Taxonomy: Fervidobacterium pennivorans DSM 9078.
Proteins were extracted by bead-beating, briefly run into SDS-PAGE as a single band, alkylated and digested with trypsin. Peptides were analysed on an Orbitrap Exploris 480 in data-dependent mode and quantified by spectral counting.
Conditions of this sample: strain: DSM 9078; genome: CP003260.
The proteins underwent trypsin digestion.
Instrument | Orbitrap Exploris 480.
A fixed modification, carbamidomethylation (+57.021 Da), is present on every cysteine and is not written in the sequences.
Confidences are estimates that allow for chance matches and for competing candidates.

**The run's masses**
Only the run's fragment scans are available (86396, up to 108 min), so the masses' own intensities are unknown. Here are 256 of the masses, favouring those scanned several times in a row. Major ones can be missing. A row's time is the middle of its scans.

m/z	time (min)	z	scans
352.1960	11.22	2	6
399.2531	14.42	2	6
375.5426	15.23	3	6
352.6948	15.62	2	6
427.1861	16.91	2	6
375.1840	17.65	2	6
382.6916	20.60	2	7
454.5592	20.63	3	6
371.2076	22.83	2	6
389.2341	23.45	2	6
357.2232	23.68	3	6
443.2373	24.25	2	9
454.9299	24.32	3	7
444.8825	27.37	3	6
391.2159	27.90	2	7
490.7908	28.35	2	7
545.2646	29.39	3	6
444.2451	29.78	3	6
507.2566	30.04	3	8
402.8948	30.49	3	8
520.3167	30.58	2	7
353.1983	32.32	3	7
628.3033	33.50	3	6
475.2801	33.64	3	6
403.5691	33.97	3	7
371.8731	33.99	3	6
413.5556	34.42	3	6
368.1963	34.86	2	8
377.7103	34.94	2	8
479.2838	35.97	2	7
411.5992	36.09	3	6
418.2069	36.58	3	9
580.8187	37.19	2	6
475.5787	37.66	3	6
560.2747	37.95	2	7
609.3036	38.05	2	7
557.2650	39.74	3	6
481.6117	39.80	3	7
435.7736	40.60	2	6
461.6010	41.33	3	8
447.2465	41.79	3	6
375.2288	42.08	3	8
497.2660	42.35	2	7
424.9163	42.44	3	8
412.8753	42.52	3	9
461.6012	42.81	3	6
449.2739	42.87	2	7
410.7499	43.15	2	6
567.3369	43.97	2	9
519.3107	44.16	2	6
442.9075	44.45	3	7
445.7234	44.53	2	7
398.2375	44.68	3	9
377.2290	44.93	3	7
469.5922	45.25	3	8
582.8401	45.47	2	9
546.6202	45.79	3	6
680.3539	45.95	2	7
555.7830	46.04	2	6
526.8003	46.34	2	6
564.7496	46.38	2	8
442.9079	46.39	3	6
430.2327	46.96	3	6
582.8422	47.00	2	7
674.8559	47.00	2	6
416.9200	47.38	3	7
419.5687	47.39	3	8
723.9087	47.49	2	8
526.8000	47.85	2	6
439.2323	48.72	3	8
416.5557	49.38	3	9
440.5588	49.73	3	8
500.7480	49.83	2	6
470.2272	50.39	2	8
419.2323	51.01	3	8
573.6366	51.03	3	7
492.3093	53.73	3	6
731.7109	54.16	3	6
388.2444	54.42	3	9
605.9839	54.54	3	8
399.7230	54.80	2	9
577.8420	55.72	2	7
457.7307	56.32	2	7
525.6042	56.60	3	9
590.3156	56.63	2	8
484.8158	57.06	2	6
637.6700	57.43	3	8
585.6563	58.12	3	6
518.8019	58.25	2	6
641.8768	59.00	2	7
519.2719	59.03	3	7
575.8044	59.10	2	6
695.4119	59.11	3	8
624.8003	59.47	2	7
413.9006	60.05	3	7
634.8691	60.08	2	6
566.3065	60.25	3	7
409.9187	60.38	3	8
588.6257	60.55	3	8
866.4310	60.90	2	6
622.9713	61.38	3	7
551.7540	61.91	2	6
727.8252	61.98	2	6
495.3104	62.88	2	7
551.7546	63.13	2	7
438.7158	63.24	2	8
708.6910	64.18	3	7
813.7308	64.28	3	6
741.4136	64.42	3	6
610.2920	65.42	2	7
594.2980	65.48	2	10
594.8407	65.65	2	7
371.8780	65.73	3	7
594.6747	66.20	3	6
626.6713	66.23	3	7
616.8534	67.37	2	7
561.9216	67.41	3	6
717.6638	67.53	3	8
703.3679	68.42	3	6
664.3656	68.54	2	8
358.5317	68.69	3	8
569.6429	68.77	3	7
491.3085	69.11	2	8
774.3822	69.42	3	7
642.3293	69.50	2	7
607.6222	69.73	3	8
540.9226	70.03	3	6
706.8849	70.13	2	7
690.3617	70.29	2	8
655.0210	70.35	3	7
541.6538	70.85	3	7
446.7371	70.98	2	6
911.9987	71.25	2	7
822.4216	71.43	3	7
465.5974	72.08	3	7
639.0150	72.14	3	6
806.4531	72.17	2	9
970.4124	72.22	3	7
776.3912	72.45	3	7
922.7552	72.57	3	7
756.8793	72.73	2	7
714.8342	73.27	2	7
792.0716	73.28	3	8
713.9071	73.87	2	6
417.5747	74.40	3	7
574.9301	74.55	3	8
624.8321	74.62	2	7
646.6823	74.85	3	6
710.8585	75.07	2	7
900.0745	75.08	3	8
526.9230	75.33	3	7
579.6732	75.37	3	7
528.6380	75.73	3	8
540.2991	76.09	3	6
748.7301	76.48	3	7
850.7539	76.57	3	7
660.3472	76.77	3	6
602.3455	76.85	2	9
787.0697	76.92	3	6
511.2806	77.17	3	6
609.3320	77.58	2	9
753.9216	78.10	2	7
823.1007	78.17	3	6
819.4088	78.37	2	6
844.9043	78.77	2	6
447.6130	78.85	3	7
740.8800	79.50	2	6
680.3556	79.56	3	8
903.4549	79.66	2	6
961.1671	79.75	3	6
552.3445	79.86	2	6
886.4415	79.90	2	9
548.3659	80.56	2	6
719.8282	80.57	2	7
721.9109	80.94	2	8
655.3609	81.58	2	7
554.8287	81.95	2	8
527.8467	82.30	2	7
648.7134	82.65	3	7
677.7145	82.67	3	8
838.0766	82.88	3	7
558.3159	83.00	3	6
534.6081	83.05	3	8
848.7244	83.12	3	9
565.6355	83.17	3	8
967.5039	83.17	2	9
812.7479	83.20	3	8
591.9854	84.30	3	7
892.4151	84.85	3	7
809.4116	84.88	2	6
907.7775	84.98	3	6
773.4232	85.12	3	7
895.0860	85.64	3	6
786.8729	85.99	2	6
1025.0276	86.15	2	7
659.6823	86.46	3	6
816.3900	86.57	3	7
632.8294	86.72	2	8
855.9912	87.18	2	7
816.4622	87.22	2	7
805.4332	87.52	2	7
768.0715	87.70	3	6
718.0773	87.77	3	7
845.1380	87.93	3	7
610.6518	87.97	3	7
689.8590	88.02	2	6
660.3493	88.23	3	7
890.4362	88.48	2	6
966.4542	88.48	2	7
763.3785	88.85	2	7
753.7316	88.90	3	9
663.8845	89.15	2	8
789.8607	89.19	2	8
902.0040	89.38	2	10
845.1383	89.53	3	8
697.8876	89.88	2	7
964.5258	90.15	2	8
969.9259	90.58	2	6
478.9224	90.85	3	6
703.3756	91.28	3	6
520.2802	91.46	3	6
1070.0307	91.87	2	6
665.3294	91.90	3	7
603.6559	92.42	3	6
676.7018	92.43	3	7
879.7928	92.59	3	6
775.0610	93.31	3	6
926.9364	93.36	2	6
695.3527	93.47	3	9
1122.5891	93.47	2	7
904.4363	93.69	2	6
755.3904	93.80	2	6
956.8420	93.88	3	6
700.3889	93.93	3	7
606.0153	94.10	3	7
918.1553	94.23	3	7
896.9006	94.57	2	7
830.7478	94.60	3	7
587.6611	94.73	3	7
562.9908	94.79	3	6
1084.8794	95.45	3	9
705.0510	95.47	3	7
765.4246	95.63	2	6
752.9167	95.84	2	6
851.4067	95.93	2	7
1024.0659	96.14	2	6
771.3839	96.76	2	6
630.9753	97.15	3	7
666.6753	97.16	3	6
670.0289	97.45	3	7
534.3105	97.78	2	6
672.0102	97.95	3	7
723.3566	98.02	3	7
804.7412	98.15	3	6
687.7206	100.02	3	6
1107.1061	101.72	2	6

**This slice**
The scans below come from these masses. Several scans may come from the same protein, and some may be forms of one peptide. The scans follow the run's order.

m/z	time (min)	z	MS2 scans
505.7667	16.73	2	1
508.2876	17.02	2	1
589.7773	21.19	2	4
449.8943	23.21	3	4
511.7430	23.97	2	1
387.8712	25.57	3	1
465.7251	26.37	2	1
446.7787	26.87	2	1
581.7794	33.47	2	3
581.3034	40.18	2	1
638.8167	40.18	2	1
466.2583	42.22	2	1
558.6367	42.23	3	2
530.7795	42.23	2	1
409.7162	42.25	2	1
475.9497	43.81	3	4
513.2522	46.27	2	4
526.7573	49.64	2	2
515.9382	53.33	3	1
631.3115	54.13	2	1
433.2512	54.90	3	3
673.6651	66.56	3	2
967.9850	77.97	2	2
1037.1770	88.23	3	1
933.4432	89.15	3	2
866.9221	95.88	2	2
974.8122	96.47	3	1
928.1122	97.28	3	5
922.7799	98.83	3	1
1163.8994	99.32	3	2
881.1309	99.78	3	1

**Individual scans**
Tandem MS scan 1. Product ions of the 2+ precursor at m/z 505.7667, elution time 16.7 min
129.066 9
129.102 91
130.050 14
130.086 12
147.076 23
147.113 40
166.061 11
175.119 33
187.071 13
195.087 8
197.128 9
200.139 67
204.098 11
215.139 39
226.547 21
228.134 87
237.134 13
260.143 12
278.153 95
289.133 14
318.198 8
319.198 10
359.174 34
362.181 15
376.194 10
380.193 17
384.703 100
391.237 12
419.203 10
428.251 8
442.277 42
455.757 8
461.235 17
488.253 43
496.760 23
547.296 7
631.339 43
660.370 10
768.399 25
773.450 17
What each peak is: y1 (147.076), y2 (204.098), y4 (461.235), y6 (631.339), y7 (768.399), y7 2+ (384.703), b3 (380.193), y1-H2O (129.066), y1-NH3 (130.050), y2-NH3 (187.071), y7-NH3 2+ (376.194), b3-H2O (362.181), b4-H2O (419.203), a2 (215.139), precursor-H2O 2+ (496.760), internal GIKE (428.251)
Proposed peptide: EIHGIKEGQ
ID confidence: high, 99%
Next best: n/a

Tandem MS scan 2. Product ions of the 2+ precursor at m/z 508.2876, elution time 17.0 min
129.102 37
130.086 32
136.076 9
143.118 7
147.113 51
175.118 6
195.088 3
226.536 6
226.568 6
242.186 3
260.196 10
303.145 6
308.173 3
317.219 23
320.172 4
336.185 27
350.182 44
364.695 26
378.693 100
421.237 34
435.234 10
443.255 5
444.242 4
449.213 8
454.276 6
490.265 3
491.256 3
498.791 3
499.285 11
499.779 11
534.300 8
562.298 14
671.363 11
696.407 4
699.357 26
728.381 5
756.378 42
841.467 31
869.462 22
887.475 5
What each peak is: y1 (147.113), y2 (260.196), y3 (317.219), y4 (454.276), y6 (696.407), b2 (320.172), b3 (449.213), b4 (562.298), b5 (699.357), b5 2+ (350.182), b6 (756.378), b6 2+ (378.693), b7 (869.462), b7 2+ (435.234), y1-H2O (129.102), y1-NH3 (130.086), y2-H2O (242.186), b2-NH3 (303.145), a4 (534.300), a5 (671.363), a6 (728.381), a7 (841.467), precursor-H2O 2+ (499.285), precursor-NH3 2+ (499.779), internal HG (195.088), internal IHG (308.173), immonium Y (136.076)
Proposed peptide: YREIHGIK
ID confidence: high, 99%
Next best: n/a

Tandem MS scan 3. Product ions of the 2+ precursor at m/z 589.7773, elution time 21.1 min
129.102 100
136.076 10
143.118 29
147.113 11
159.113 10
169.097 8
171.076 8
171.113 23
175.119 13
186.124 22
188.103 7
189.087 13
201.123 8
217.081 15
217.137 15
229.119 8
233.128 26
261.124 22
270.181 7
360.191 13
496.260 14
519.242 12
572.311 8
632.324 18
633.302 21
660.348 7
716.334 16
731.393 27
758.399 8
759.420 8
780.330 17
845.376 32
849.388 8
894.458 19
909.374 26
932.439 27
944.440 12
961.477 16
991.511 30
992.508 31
What each peak is: y1 (175.119), y6 (780.330), y7 (909.374), b2 (171.113), b3 (270.181), y6-CH4SO (716.334), y7-CH4SO (845.376), y8-CH4SO (944.440), a2 (143.118)
Proposed peptide: GLVEM[Oxidation]TNNER
ID confidence: high, 99%
Next best: n/a
Probable co-eluting peptide: GKPYVIDQEK (2+, m/z 588.82): y1 (147.113), b2 (186.124), y4 (519.242), y5 (632.324), y6 (731.393), y7 (894.458), y8 (991.511)

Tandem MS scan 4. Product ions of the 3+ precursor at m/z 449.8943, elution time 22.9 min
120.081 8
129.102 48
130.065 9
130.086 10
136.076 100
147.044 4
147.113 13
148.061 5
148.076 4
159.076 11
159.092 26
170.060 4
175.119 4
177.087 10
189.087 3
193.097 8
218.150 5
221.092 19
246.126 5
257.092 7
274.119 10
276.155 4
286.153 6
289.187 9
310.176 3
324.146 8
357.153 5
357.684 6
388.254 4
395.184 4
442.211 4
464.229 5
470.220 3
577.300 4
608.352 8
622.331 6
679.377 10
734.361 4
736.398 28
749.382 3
What each peak is: y1 (147.113), y2 (310.176), y6 (749.382), y9 2+ (577.300), b8 2+ (470.220), y1-H2O (129.102), y1-NH3 (130.086), immonium F (120.081), immonium Y (136.076)
Proposed peptide: HGKEFPQDVYK
ID confidence: high, 99%
Next best: n/a
Probable co-eluting peptide: YGAGYVAAK (2+, m/z 450.24): y2 (218.150), b2 (221.092), y3 (289.187), y4 (388.254), y7 (679.377), y8 (736.398)

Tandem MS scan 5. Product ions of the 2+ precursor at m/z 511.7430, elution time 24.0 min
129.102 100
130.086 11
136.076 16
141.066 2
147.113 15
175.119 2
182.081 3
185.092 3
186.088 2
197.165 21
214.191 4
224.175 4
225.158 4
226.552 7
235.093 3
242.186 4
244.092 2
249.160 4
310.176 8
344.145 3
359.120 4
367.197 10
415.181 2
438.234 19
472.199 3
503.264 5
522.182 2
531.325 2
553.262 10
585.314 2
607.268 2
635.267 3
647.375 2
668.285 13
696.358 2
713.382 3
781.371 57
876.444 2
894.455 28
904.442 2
What each peak is: y1 (182.081), y6 (696.358), a2 (185.092), immonium Y (136.076)
Proposed peptide: DPNTGEKVY
ID confidence: low, 45%
Next best: n/a

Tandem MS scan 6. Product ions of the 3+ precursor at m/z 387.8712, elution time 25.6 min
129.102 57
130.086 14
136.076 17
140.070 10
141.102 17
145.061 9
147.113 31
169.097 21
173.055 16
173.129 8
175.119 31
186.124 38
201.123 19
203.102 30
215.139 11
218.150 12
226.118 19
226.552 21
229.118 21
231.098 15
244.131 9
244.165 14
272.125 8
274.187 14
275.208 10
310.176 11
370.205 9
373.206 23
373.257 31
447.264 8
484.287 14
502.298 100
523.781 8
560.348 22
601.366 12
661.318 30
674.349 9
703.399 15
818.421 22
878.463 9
What each peak is: y1 (147.113), y2 (275.208), y6 (703.399), y7 (818.421), b2 (231.098), y1-H2O (129.102), y1-NH3 (130.086), a2 (203.102)
Proposed peptide: TELDAEDLKK
ID confidence: high, 99%
Next best: n/a

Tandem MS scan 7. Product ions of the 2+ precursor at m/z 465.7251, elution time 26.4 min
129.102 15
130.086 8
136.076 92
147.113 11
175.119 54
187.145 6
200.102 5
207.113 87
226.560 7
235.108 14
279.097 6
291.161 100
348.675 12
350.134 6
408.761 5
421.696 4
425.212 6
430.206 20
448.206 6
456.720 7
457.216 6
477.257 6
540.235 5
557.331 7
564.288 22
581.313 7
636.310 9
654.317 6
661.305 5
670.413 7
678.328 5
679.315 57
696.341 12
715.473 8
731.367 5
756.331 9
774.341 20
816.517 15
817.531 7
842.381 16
What each peak is: y1 (175.119), y4 (581.313), y4 2+ (291.161), y5 (696.341), y5 2+ (348.675), y6 2+ (430.206), b2 (235.108), b3 (350.134), b6 (756.331), y3-NH3 (477.257), y4-NH3 (564.288), y5-H2O (678.328), y5-NH3 (679.315), y6-NH3 (842.381), y6-NH3 2+ (421.696), a2 (207.113), precursor-H2O 2+ (456.720), precursor-NH3 2+ (457.216), internal YD (279.097), immonium Y (136.076)
Proposed peptide: AYDSYRR
ID confidence: fairly high, 95%
Next best: n/a

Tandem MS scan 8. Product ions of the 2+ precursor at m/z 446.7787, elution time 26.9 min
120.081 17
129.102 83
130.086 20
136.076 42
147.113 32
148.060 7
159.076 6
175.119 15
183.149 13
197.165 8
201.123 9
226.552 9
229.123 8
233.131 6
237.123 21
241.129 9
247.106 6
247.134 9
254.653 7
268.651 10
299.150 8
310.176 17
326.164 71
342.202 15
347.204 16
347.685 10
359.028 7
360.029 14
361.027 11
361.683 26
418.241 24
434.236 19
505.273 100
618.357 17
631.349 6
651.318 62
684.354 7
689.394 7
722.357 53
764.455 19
What each peak is: y1 (147.113), y2 (310.176), y6 (764.455), y1-H2O (129.102), y1-NH3 (130.086), immonium Y (136.076)
Proposed peptide: KLVEIYK
ID confidence: low, 55%
Next best: n/a

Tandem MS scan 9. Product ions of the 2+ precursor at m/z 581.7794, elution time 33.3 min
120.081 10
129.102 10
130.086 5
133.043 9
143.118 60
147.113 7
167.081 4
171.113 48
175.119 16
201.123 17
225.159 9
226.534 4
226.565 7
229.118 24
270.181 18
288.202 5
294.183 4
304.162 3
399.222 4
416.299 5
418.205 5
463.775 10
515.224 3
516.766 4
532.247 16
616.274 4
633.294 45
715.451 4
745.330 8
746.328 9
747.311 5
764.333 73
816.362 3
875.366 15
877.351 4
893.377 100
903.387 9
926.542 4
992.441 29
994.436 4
Relative to scan 3, the neutral mass is about 16.00 Da lighter. Recurring here: that scan's b2, b3 and y1. Shifted by that mass: scan 3's y6 to 764.333, y7 to 893.377.
What each peak is: y1 (175.119), y2 (304.162), y3 (418.205), y4 (532.247), y5 (633.294), y6 (764.333), y7 (893.377), y8 (992.441), b2 (171.113), b3 (270.181), b4 (399.222), y4-NH3 (515.224), y5-NH3 (616.274), y6-H2O (746.328), y6-NH3 (747.311), y7-H2O (875.366), a2 (143.118), internal VE-CO (201.123), internal VE (229.118)
Proposed peptide: GLVEMTNNER
ID confidence: high, 99%
Next best: n/a

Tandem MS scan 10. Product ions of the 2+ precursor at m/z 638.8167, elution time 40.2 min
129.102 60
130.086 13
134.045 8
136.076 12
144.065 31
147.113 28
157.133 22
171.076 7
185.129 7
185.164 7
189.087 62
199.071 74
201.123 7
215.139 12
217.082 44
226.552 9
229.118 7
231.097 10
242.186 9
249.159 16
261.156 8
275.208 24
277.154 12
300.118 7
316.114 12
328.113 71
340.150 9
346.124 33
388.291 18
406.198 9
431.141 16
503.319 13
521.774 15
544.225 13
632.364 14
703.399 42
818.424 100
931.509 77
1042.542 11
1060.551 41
Compared with scan 6, this peptide measures about 115.03 Da heavier. Recurring here: scan 6's y1, y2, y6 and y7. Moved by the same mass: that scan's b2 to 346.124 (b3 here).
What each peak is: y1 (147.113), y2 (275.208), y3 (388.291), y4 (503.319), y5 (632.364), y6 (703.399), y7 (818.424), y8 (931.509), y9 (1060.551), b2 (217.082), b3 (346.124), y1-H2O (129.102), y1-NH3 (130.086), y9-H2O (1042.542), y9-H2O 2+ (521.774), b2-H2O (199.071), b3-H2O (328.113), a2 (189.087), internal LD-CO (201.123), internal LD (229.118), internal TE (231.097), internal LK (242.186), internal DAE (316.114), internal DAED (431.141)
Proposed peptide: DTELDAEDLKK
ID confidence: high, 99%
Next best: n/a

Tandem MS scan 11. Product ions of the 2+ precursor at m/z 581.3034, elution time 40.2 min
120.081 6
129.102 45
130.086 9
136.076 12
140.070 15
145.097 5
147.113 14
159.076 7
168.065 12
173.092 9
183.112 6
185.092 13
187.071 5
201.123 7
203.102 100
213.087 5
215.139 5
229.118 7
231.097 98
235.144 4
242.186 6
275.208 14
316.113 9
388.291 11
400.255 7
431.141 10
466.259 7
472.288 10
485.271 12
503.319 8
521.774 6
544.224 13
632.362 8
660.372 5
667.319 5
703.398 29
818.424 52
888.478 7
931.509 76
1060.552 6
The same neutral mass as scan 6, at another charge, but 15 min later. The peaks in common include that scan's b2, y1, y2, y6 and y7.
What each peak is: y1 (147.113), y2 (275.208), y3 (388.291), y4 (503.319), y5 (632.362), y6 (703.398), y7 (818.424), y8 (931.509), y8 2+ (466.259), y9 (1060.552), b2 (231.097), y1-H2O (129.102), y1-NH3 (130.086), y9-H2O 2+ (521.774), b2-H2O (213.087), a2 (203.102), internal DA-CO (159.076), internal DA (187.071), internal LD-CO (201.123), internal LD (229.118), internal LK (242.186), internal DAE (316.113), internal DAED (431.141)
Proposed peptide: TELDAEDLKK
ID confidence: high, 99%
Next best: n/a

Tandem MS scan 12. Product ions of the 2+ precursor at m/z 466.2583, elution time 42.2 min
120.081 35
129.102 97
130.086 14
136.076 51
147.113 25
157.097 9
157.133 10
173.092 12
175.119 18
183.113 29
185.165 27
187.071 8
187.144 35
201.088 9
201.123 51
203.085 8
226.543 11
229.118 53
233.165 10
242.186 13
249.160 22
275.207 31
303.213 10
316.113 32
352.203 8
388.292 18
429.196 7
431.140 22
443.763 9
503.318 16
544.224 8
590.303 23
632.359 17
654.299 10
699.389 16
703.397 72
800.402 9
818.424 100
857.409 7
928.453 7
Compared with scan 6, this peptide measures about 230.09 Da lighter. Shared peaks include scan 6's y1, y2, y6 and y7.
What each peak is: y1 (147.113), y2 (275.207), y3 (388.292), y4 (503.318), y5 (632.359), y6 (703.397), y6 2+ (352.203), y7 (818.424), b2 (229.118), b4 (429.196), b5 (544.224), y1-H2O (129.102), y1-NH3 (130.086), a2 (201.123), internal AE-CO (173.092), internal DA (187.071), internal AE (201.088), internal LK (242.186), internal DAE (316.113), internal DAED (431.140)
Proposed peptide: LDAEDLKK
ID confidence: high, 99%
Next best: n/a

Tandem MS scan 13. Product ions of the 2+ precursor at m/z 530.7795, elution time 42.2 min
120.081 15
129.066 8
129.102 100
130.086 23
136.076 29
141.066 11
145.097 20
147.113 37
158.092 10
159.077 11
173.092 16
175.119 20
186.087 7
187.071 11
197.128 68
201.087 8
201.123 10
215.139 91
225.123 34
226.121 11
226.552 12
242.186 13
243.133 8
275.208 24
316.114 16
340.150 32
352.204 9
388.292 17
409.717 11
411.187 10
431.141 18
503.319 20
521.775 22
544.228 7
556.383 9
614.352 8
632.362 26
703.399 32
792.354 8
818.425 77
Compared with scan 6, the neutral mass is about 101.05 Da lighter. Recurring here: scan 6's y1, y2, y6 and y7.
What each peak is: y1 (147.113), y2 (275.208), y3 (388.292), y4 (503.319), y5 (632.362), y6 (703.399), y6 2+ (352.204), y7 (818.425), y7 2+ (409.717), b2 (243.133), y1-H2O (129.102), y1-NH3 (130.086), y5-H2O (614.352), b2-H2O (225.123), b3-H2O (340.150), b4-H2O (411.187), a2 (215.139), precursor-H2O 2+ (521.775), internal DA-CO (159.077), internal AE-CO (173.092), internal DA (187.071), internal AE (201.087), internal LK (242.186), internal DAE (316.114), internal DAED (431.141)
Proposed peptide: ELDAEDLKK
ID confidence: high, 99%
Next best: n/a

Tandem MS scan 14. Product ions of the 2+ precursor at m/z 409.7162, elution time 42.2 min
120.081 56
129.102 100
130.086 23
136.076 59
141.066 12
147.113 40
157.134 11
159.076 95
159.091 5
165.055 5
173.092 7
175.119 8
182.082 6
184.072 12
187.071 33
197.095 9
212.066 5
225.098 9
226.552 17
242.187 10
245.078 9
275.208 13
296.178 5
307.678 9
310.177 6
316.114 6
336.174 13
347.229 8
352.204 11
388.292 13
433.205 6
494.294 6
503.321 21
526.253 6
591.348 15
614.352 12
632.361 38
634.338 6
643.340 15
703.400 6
Against scan 12, this peptide measures about 113.08 Da lighter. Shared peaks include that scan's y1, y2, y3, y4, y5, y6 and y6 2+. Moved by the same mass: that scan's b4 to 316.114 (b3 here).
What each peak is: y1 (147.113), y2 (275.208), y3 (388.292), y4 (503.321), y5 (632.361), y6 (703.400), y6 2+ (352.204), b2 (187.071), b3 (316.114), y1-H2O (129.102), y1-NH3 (130.086), y5-H2O (614.352), y5-H2O 2+ (307.678), a2 (159.076), internal LK (242.187), internal ED (245.078)
Proposed peptide: DAEDLKK
ID confidence: high, 99%
Next best: n/a

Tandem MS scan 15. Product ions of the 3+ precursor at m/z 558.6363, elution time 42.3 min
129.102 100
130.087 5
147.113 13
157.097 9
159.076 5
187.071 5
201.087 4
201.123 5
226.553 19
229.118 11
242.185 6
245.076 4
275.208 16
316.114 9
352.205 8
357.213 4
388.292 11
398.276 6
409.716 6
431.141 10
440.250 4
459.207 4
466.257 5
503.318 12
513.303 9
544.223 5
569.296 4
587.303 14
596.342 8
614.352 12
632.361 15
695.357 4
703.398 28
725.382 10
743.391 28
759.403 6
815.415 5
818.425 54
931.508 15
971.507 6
Against scan 10, this peptide measures about 397.27 Da heavier. The peaks in common include that scan's y1, y2, y3, y4, y5, y6, y7 and y8. Shifted by that mass: scan 10's b2 to 614.352 (b6 here), b3 to 743.391 (b7 here).
What each peak is: y1 (147.113), y2 (275.208), y3 (388.292), y4 (503.318), y5 (632.361), y6 (703.398), y6 2+ (352.205), y7 (818.425), y7 2+ (409.716), y8 (931.508), y8 2+ (466.257), y12 2+ (695.357), y13 2+ (759.403), b2 (157.097), b4 (398.276), b5 (513.303), b6 (614.352), b7 (743.391), b9 (971.507), y1-NH3 (130.087), b6-H2O (596.342), b7-H2O (725.382), a2 (129.102), internal DA-CO (159.076), internal DA (187.071), internal AE (201.087), internal LD-CO (201.123), internal LD (229.118), internal KL (242.185), internal ED (245.076), internal DAE (316.114), internal KLD (357.213), internal DAED (431.141), internal LDTE (459.207)
Proposed peptide: GVKLDTELDAEDLKK
ID confidence: high, 99%
Next best: n/a

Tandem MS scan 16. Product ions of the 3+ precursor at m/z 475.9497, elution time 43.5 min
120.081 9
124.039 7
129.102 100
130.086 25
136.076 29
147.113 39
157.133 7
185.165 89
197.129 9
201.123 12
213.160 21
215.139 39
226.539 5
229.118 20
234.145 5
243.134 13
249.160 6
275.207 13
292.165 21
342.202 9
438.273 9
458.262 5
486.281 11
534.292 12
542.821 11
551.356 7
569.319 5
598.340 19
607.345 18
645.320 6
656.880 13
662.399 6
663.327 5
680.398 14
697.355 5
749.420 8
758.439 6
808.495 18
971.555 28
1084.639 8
What each peak is: y1 (147.113), y2 (275.207), y3 (438.273), y4 (551.356), y5 (680.398), y6 (808.495), y7 (971.555), y7 2+ (486.281), y8 (1084.639), y8 2+ (542.821), y9 2+ (607.345), y10 2+ (656.880), b2 (213.160), b3 (342.202), y1-H2O (129.102), y1-NH3 (130.086), y9-H2O 2+ (598.340), a2 (185.165), internal VE-CO (201.123), internal EI-CO (215.139), internal VE (229.118), internal EI (243.134), internal YK (292.165), internal EIYK (534.292), immonium Y (136.076)
Proposed peptide: LVEIYKEIYKK
ID confidence: high, 99%
Next best: n/a

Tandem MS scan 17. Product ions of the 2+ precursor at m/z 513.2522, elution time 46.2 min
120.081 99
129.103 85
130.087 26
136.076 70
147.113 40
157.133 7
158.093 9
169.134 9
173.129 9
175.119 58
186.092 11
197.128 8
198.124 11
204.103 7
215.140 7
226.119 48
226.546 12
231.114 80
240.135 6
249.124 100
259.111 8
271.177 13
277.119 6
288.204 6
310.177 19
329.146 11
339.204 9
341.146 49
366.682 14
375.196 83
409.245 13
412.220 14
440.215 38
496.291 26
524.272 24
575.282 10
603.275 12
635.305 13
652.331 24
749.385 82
Against scan 4, this peptide measures about 322.17 Da lighter. The peaks in common include that scan's y1, y2 and y6.
What each peak is: y1 (147.113), y2 (310.177), y3 (409.245), y4 (524.272), y5 (652.331), y6 (749.385), y6 2+ (375.196), b2 (277.119), y1-H2O (129.103), y1-NH3 (130.087), y5-NH3 (635.305), y6-NH3 2+ (366.682), y7-NH3 2+ (440.215), b2-H2O (259.111), a2 (249.124), internal PQ-CO (198.124), internal PQ (226.119), internal PQD (341.146), internal PQDVY (603.275), immonium F (120.081), immonium Y (136.076)
Proposed peptide: EFPQDVYK
ID confidence: high, 99%
Next best: n/a

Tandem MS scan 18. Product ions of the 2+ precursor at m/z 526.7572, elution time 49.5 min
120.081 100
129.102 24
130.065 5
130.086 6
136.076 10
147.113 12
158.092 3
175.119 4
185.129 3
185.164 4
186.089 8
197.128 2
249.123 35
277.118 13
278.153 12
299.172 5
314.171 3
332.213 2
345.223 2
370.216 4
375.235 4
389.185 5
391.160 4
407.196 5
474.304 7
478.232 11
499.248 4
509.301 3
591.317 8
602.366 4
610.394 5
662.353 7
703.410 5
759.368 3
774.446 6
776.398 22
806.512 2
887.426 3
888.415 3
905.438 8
What each peak is: y1 (147.113), y2 (278.153), y3 (407.196), y4 (478.232), y5 (591.317), y6 (662.353), y7 (776.398), y8 (905.438), b2 (277.118), b3 (391.160), y1-H2O (129.102), y1-NH3 (130.086), y3-H2O (389.185), y7-NH3 (759.368), y8-H2O (887.426), y8-NH3 (888.415), a2 (249.123), internal AL (185.129), internal NAL (299.172), internal LAE (314.171), immonium F (120.081)
Proposed peptide: FENALAEMK
ID confidence: high, 99%
Next best: n/a

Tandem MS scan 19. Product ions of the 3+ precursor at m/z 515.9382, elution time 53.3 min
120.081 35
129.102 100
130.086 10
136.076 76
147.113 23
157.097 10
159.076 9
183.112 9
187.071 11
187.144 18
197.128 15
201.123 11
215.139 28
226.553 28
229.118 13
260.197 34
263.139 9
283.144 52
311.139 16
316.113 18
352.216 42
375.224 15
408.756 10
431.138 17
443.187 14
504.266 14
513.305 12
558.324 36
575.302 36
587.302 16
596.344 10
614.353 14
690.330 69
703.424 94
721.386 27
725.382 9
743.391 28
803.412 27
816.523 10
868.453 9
Relative to scan 15, this peptide measures about 128.09 Da lighter. Shared peaks include that scan's b2, b5, b6, b7 and y1. Moved by the same mass: scan 15's y3 to 260.197 (y2 here), y4 to 375.224 (y3 here), y5 to 504.266 (y4 here), y6 to 575.302 (y5 here), y7 to 690.330 (y6 here).
What each peak is: y1 (147.113), y2 (260.197), y3 (375.224), y4 (504.266), y5 (575.302), y6 (690.330), y7 (803.412), b2 (157.097), b5 (513.305), b6 (614.353), b7 (743.391), y1-NH3 (130.086), b6-H2O (596.344), b7-H2O (725.382), a2 (129.102), internal DAE (316.113), internal DAED (431.138)
Proposed peptide: GVKLDTELDAEDLK
ID confidence: high, 99%
Next best: n/a

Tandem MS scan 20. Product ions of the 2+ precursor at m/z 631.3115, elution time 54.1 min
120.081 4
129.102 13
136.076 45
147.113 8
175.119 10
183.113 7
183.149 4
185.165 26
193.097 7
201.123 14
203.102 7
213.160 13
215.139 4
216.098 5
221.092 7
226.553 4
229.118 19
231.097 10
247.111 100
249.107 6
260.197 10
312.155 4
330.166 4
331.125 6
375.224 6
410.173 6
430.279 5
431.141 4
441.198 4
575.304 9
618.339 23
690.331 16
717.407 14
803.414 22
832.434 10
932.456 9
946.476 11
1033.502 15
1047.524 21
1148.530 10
Compared with scan 19, this peptide measures about 284.18 Da lighter. Shared peaks include scan 19's y1, y2, y3, y5, y6 and y7. Shifted by that mass: that scan's b5 to 229.118 (b2 here), b6 to 330.166 (b3 here).
What each peak is: y1 (147.113), y2 (260.197), y3 (375.224), y5 (575.304), y6 (690.331), y7 (803.414), y8 (932.456), y9 (1033.502), y10 (1148.530), b2 (229.118), b3 (330.166), y1-H2O (129.102), b3-H2O (312.155), b4-H2O (441.198), a2 (201.123), internal DAED (431.141)
Proposed peptide: LDTELDAEDLK
ID confidence: high, 99%
Next best: n/a
Probable co-eluting peptide: VLTNDVGMGVVR (2+, m/z 630.34): y1 (175.119), b2 (213.160), y4 (430.279), y6 (618.339), y7 (717.407), y8 (832.434), y9 (946.476), y10 (1047.524)

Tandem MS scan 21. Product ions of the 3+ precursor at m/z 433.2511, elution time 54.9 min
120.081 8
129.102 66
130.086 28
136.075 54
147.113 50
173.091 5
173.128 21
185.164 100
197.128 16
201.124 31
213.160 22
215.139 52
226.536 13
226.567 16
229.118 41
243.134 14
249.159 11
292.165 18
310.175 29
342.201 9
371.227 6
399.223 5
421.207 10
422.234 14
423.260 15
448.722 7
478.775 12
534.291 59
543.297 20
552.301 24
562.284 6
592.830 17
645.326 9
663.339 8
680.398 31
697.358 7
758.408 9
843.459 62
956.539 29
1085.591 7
Against scan 16, this peptide measures about 128.10 Da lighter. Recurring here: that scan's b2, b3 and y1. Moved by the same mass: scan 16's y3 to 310.175 (y2 here), y4 to 423.260 (y3 here), y5 to 552.301 (y4 here), y6 to 680.398 (y5 here), y7 to 843.459 (y6 here).
What each peak is: y1 (147.113), y2 (310.175), y3 (423.260), y4 (552.301), y5 (680.398), y6 (843.459), y6 2+ (422.234), y7 (956.539), y7 2+ (478.775), y8 (1085.591), y8 2+ (543.297), y9 2+ (592.830), b2 (213.160), b3 (342.201), y1-H2O (129.102), y1-NH3 (130.086), y2-H2O (292.165), y4-H2O (534.291), a2 (185.164), internal VE-CO (201.124), internal EI-CO (215.139), internal VE (229.118), internal EI (243.134), internal KEI (371.227), internal YKE (421.207), immonium Y (136.075)
Proposed peptide: LVEIYKEIYK
ID confidence: high, 99%
Next best: n/a

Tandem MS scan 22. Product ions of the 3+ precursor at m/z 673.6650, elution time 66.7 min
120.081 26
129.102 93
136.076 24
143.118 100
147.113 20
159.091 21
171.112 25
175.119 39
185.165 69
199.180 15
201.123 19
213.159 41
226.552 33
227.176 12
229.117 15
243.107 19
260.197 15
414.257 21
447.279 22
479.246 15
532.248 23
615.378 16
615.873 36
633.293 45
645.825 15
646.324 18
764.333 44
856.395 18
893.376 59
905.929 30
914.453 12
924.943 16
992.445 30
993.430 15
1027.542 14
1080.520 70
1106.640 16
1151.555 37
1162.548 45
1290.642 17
Relative to scan 9, the neutral mass is about 856.43 Da heavier. The peaks in common include scan 9's b2, y1, y4, y5, y6, y7 and y8.
What each peak is: y1 (175.119), y4 (532.248), y5 (633.293), y6 (764.333), y7 (893.376), y8 (992.445), y10 (1162.548), y11 (1290.642), y11 2+ (645.825), y16 2+ (924.943), b2 (171.112), b9 (914.453), b10 (1027.542), a2 (143.118), y11 2+ isotope (646.324)
Proposed peptide: GLNDETVKGLVEMTNNER
ID confidence: high, 99%
Next best: n/a

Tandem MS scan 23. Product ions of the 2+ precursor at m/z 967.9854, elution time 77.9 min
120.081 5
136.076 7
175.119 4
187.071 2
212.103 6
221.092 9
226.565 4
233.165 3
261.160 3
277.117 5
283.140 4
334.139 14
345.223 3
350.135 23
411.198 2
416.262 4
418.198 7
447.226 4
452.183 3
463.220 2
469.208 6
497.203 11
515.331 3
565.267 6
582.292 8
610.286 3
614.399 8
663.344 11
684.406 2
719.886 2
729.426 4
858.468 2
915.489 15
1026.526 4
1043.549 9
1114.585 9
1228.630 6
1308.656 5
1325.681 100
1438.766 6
What each peak is: y1 (175.119), y3 (345.223), y4 (416.262), y5 (515.331), y6 (614.399), y7 (729.426), y8 (858.468), y9 (915.489), y10 (1043.549), y11 (1114.585), y12 (1228.630), y13 (1325.681), y13 2+ (663.344), y14 (1438.766), y14 2+ (719.886), b2 (221.092), b3 (350.135), b4 (497.203), b5 (610.286), y10-NH3 (1026.526), y13-NH3 (1308.656), a4 (469.208), a5 (582.292), internal GE (187.071), internal PN (212.103), internal FL-CO (233.165), internal FL (261.160), internal EF (277.117), internal PNA (283.140), internal GEF (334.139), internal PNAQ (411.198), internal GEFL (447.226), immonium F (120.081), immonium Y (136.076)
Proposed peptide: YGEFLPNAQGEDVVAGIR
ID confidence: high, 99%
Next best: n/a

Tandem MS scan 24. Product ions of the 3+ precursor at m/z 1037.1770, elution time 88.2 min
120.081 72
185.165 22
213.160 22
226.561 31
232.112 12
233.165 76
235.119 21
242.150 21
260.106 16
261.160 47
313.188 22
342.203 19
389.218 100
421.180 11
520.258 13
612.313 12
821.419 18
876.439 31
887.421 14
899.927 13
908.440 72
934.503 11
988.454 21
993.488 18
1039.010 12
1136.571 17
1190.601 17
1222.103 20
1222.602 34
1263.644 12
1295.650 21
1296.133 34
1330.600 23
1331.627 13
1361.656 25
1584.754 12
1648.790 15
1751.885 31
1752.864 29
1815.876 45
What each peak is: y7 (821.419), y8 (934.503), y16 (1815.876), y16 2+ (908.440), y18 2+ (993.488), y23 2+ (1222.103), b2 (261.160), b3 (389.218), b4 (520.258), y16-CH4SO 2+ (876.439), y16-NH3 2+ (899.927), a2 (233.165), internal QM-CO (232.112), internal PH (235.119), internal LQ (242.150), internal QM (260.106), internal PHAD (421.180), immonium F (120.081), y23 2+ isotope (1222.602)
Proposed peptide: FLQMFGDTALGIPHADFENALAEM[Oxidation]KAQK
ID confidence: fairly high, 90%
Next best: n/a

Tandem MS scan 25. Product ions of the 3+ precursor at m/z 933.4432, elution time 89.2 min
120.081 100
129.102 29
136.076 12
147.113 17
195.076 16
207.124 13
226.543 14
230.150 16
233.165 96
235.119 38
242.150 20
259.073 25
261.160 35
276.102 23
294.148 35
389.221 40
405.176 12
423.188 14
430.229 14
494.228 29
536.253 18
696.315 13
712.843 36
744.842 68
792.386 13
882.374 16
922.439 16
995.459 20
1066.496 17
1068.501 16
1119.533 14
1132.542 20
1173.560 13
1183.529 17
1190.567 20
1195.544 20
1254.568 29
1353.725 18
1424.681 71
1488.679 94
What each peak is: y1 (147.113), y2 (294.148), y3 (423.188), y4 (494.228), y7 (792.386), y9 (1068.501), y10 (1183.529), y11 (1254.568), y12 2+ (696.315), y13 (1488.679), y13 2+ (744.842), b2 (261.160), b3 (389.221), b4 (536.253), y1-H2O (129.102), y2-CH4SO (230.150), y3-H2O (405.176), y4-CH4SO (430.229), y10-CH4SO (1119.533), y11-CH4SO (1190.567), y13-CH4SO (1424.681), y13-CH4SO 2+ (712.843), b18-NH3 2+ (995.459), a2 (233.165), internal PH-CO (207.124), internal PH (235.119), internal LQ (242.150), internal QM[Oxidation] (276.102), immonium F (120.081)
Proposed peptide: FLQM[Oxidation]FGDTALGIPHADFENALAEM[Oxidation]K
ID confidence: high, 99%
Next best: n/a

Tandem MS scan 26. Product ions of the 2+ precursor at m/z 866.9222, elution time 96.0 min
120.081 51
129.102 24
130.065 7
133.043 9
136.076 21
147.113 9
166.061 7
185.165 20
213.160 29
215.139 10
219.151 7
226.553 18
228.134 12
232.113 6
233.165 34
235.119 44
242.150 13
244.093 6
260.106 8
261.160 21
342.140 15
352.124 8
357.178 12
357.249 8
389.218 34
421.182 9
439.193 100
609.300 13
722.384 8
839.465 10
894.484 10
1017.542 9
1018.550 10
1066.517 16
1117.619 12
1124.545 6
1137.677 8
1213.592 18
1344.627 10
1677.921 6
Relative to scan 24, this peptide measures about 1376.68 Da lighter. The peaks in common include scan 24's b2 and b3. Shifted by that mass: scan 24's y16 to 439.193 (y4 here).
What each peak is: y3 (342.140), y4 (439.193), y6 (609.300), y7 (722.384), y11 (1066.517), y12 (1213.592), y13 (1344.627), b2 (261.160), b3 (389.218), b10 (1124.545), y4-H2O (421.182), a2 (233.165), internal QM-CO (232.113), internal PH (235.119), internal LQ (242.150), internal QM (260.106), immonium F (120.081)
Proposed peptide: FLQMFGDTALGIPHAD
ID confidence: high, 99%
Next best: n/a

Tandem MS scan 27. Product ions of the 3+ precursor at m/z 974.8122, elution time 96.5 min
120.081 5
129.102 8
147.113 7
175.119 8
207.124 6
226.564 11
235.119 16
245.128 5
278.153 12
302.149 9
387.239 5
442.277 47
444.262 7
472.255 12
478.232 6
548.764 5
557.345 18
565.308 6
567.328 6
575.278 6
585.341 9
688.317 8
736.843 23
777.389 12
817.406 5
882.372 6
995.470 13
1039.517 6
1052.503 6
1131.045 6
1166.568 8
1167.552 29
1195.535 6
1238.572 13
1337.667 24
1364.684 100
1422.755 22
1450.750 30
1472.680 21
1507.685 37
Against scan 18, the neutral mass is about 1869.91 Da heavier. Recurring here: that scan's y1, y2 and y4.
What each peak is: y1 (147.113), y2 (278.153), y4 (478.232), y9 (1052.503), y11 (1238.572), y12 2+ (688.317), y13 (1472.680), y13 2+ (736.843), b8 (995.470), b9 2+ (548.764), b10 (1167.552), b12 (1337.667), b13 (1450.750), b20 2+ (1131.045), b21 2+ (1166.568), y1-H2O (129.102), b10-H2O 2+ (575.278), a13 (1422.755), immonium F (120.081)
Proposed peptide: RFLQMFGDTALGIPHADFENALAEMK
ID confidence: high, 99%
Next best: n/a

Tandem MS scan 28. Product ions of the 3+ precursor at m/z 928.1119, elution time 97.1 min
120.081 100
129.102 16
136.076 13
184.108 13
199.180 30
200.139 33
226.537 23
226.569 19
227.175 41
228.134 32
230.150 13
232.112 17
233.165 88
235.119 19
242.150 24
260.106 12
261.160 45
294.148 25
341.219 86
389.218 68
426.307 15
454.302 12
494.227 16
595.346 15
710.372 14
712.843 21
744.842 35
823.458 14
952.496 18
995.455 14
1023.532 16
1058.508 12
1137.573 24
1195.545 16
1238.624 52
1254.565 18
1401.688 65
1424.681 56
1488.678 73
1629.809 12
Relative to scan 25, this peptide measures about 15.99 Da lighter. Shared peaks include scan 25's b2, b3, y2, y4, y11, y13 and y13 2+.
What each peak is: y2 (294.148), y4 (494.227), y11 (1254.565), y13 (1488.678), y13 2+ (744.842), y20 2+ (1058.508), b2 (261.160), b3 (389.218), y1-H2O (129.102), y2-CH4SO (230.150), y13-CH4SO (1424.681), y13-CH4SO 2+ (712.843), a2 (233.165), internal ALG (242.150), immonium F (120.081)
Proposed peptide: FLQMFGDTALGIPHADFENALAEM[Oxidation]K
ID confidence: fairly high, 90%
Next best: n/a
Probable co-eluting peptide: ILNIYTNAEIDSLFTK (2+, m/z 928.00): b2 (227.175), b3 (341.219), b4 (454.302), y5 (595.346), y6 (710.372), y7 (823.458), y8 (952.496), y9 (1023.532), y10 (1137.573), y11 (1238.624), y12 (1401.688)

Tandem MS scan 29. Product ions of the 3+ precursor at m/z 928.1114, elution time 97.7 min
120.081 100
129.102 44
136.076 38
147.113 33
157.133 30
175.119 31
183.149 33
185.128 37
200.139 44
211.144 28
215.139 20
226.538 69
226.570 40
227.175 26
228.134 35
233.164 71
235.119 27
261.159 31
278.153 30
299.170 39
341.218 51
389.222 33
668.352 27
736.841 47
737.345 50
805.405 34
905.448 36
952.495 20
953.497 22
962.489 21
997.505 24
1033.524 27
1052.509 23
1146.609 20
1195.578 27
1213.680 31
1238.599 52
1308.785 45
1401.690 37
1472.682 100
Against scan 25, this peptide measures about 16.00 Da lighter. The peaks in common include that scan's b2, b3 and y1. Shifted by that mass, divided by the ion's charge: that scan's y2 to 278.153, y9 to 1052.509, y13 to 1472.682, y13 2+ to 736.841.
What each peak is: y1 (147.113), y2 (278.153), y8 (905.448), y9 (1052.509), y13 (1472.682), y13 2+ (736.841), b2 (261.159), b3 (389.222), y1-H2O (129.102), a2 (233.164), internal NAL (299.170), immonium F (120.081), y13 2+ isotope (737.345)
Proposed peptide: FLQM[Oxidation]FGDTALGIPHADFENALAEMK
ID confidence: fairly high, 90%
Next best: n/a

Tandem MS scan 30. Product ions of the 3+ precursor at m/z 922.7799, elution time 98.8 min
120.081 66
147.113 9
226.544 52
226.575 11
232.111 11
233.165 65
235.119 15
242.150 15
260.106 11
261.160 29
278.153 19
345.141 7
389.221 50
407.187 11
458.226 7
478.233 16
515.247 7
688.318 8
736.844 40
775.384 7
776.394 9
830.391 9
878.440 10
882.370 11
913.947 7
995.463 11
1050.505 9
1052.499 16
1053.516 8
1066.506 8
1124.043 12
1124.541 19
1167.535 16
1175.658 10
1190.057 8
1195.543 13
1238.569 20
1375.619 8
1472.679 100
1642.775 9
Against scan 29, the neutral mass is about 15.99 Da lighter. Recurring here: that scan's b2, b3, y1, y2, y9, y13 and y13 2+.
What each peak is: y1 (147.113), y2 (278.153), y4 (478.233), y7 (776.394), y9 (1052.499), y10 (1167.535), y11 (1238.569), y12 (1375.619), y12 2+ (688.318), y13 (1472.679), y13 2+ (736.844), y15 (1642.775), y16 2+ (878.440), y17 2+ (913.947), y20 2+ (1050.505), y21 2+ (1124.043), b2 (261.160), b3 (389.221), b10 (1124.541), a2 (233.165), internal QM-CO (232.111), internal PH (235.119), internal LQ (242.150), internal QM (260.106), internal GDTA (345.141), immonium F (120.081)
Proposed peptide: FLQMFGDTALGIPHADFENALAEMK
ID confidence: high, 99%
Next best: n/a

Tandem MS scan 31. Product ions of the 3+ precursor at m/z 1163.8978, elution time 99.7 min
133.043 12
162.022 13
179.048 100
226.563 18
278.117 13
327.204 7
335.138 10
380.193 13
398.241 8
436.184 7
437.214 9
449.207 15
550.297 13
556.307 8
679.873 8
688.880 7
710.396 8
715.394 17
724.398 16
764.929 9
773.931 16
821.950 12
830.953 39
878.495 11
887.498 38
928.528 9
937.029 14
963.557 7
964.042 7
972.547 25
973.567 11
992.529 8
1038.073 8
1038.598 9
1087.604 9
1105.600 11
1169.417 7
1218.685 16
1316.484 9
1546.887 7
What each peak is: y1 (179.048), y2 (278.117), y3 (335.138), y4 (436.184), y12 (1169.417), y13 (1316.484), b3 (380.193), b4 (437.214), b5 (550.297), b10 (1105.600), b11 (1218.685), b13 2+ (688.880), b14 2+ (724.398), b15 2+ (773.931), b16 2+ (830.953), b17 2+ (887.498), b18 2+ (937.029), b19 2+ (972.547), b20 2+ (1038.073), b21 2+ (1087.604), b13-H2O 2+ (679.873), b14-H2O 2+ (715.394), b15-H2O 2+ (764.929), b16-H2O 2+ (821.950), b17-H2O 2+ (878.495), b19-NH3 2+ (964.042), internal VNI (327.204), internal AVNI (398.241), immonium C(cam) (133.043)
Proposed peptide: EIHGIKEGQLLGTAVNIVAMVFGNMGDDSGTGVC
ID confidence: high, 99%
Next best: n/a

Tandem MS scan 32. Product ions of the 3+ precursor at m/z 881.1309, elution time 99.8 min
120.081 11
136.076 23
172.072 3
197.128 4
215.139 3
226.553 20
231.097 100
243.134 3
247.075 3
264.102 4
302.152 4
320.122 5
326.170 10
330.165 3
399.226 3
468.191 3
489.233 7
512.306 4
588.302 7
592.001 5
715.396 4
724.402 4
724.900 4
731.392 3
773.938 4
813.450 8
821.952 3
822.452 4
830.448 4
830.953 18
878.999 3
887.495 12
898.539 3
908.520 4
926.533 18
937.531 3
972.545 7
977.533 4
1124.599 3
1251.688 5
Relative to scan 31, the neutral mass is about 848.30 Da lighter. Shared peaks include scan 31's b14 2+, b15 2+, b16 2+, b17 2+ and b19 2+. Moved by the same mass: that scan's y13 to 468.191 (y4 here).
What each peak is: y2 (264.102), y4 (468.191), b2 (243.134), b14 2+ (724.402), b15 2+ (773.938), b16 2+ (830.953), b17 2+ (887.495), b19 2+ (972.545), y2-NH3 (247.075), b14-H2O 2+ (715.396), b16-H2O 2+ (821.952), b16-NH3 2+ (822.452), a2 (215.139), internal VAM (302.152), immonium F (120.081), b14 2+ isotope (724.900)
Proposed peptide: EIHGIKEGQLLGTAVNIVAMVFGNM
ID confidence: fairly high, 90%
Next best: n/a

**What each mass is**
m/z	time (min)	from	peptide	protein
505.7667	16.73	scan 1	EIHGIKEGQ	Pyruvate, phosphate dikinase (H9UBV4)
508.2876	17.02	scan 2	YREIHGIK	Pyruvate, phosphate dikinase (H9UBV4)
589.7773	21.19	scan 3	GLVEM[Oxidation]TNNER	Pyruvate, phosphate dikinase (H9UBV4)
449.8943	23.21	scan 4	HGKEFPQDVYK	Pyruvate, phosphate dikinase (H9UBV4)
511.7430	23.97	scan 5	DPNTGEKVY (only a guess)	Pyruvate, phosphate dikinase (H9UBV4), if the peptide is right
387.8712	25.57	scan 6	TELDAEDLKK	Pyruvate, phosphate dikinase (H9UBV4)
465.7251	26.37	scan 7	AYDSYRR	Pyruvate, phosphate dikinase (H9UBV4)
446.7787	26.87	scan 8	KLVEIYK (uncertain)	Pyruvate, phosphate dikinase (H9UBV4), if the peptide is right
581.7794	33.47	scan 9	GLVEMTNNER	Pyruvate, phosphate dikinase (H9UBV4)
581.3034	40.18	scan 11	TELDAEDLKK	Pyruvate, phosphate dikinase (H9UBV4)
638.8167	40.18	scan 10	DTELDAEDLKK	Pyruvate, phosphate dikinase (H9UBV4)
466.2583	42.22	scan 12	LDAEDLKK	Pyruvate, phosphate dikinase (H9UBV4)
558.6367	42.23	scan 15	GVKLDTELDAEDLKK	Pyruvate, phosphate dikinase (H9UBV4)
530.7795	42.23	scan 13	ELDAEDLKK	Pyruvate, phosphate dikinase (H9UBV4)
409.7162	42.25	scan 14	DAEDLKK	Pyruvate, phosphate dikinase (H9UBV4)
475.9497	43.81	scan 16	LVEIYKEIYKK	Pyruvate, phosphate dikinase (H9UBV4)
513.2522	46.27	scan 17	EFPQDVYK	Pyruvate, phosphate dikinase (H9UBV4)
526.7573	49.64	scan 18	FENALAEMK	Pyruvate, phosphate dikinase (H9UBV4)
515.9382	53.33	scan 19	GVKLDTELDAEDLK	Pyruvate, phosphate dikinase (H9UBV4)
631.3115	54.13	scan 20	LDTELDAEDLK	Pyruvate, phosphate dikinase (H9UBV4)
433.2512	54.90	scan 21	LVEIYKEIYK	Pyruvate, phosphate dikinase (H9UBV4)
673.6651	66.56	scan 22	GLNDETVKGLVEMTNNER	Pyruvate, phosphate dikinase (H9UBV4)
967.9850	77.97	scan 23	YGEFLPNAQGEDVVAGIR	Pyruvate, phosphate dikinase (H9UBV4)
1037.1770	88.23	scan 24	FLQMFGDTALGIPHADFENALAEM[Oxidation]KAQK	Pyruvate, phosphate dikinase (H9UBV4)
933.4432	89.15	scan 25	FLQM[Oxidation]FGDTALGIPHADFENALAEM[Oxidation]K	Pyruvate, phosphate dikinase (H9UBV4)
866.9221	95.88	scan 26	FLQMFGDTALGIPHAD	Pyruvate, phosphate dikinase (H9UBV4)
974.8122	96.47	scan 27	RFLQMFGDTALGIPHADFENALAEMK	Pyruvate, phosphate dikinase (H9UBV4)
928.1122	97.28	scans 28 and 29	FLQMFGDTALGIPHADFENALAEM[Oxidation]K	Pyruvate, phosphate dikinase (H9UBV4)
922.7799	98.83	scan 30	FLQMFGDTALGIPHADFENALAEMK	Pyruvate, phosphate dikinase (H9UBV4)
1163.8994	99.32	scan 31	EIHGIKEGQLLGTAVNIVAMVFGNMGDDSGTGVC	Pyruvate, phosphate dikinase (H9UBV4)
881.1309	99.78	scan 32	EIHGIKEGQLLGTAVNIVAMVFGNM	Pyruvate, phosphate dikinase (H9UBV4)

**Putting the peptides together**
- Scans 1, 2, 3, 4, 6, 7, 9, 10, 11, 12, 13, 14, 15, 16, 17, 18, 19, 20, 21, 22, 23, 24, 25, 26, 27, 28, 29, 30, 31 and 32: 25 peptides of Pyruvate, phosphate dikinase (Ferpe_0884, H9UBV4). These scans cover residues 115-132, 134-205, 226-261 and 274-291 of its 881 residues. Scans 5 and 8 may belong here too.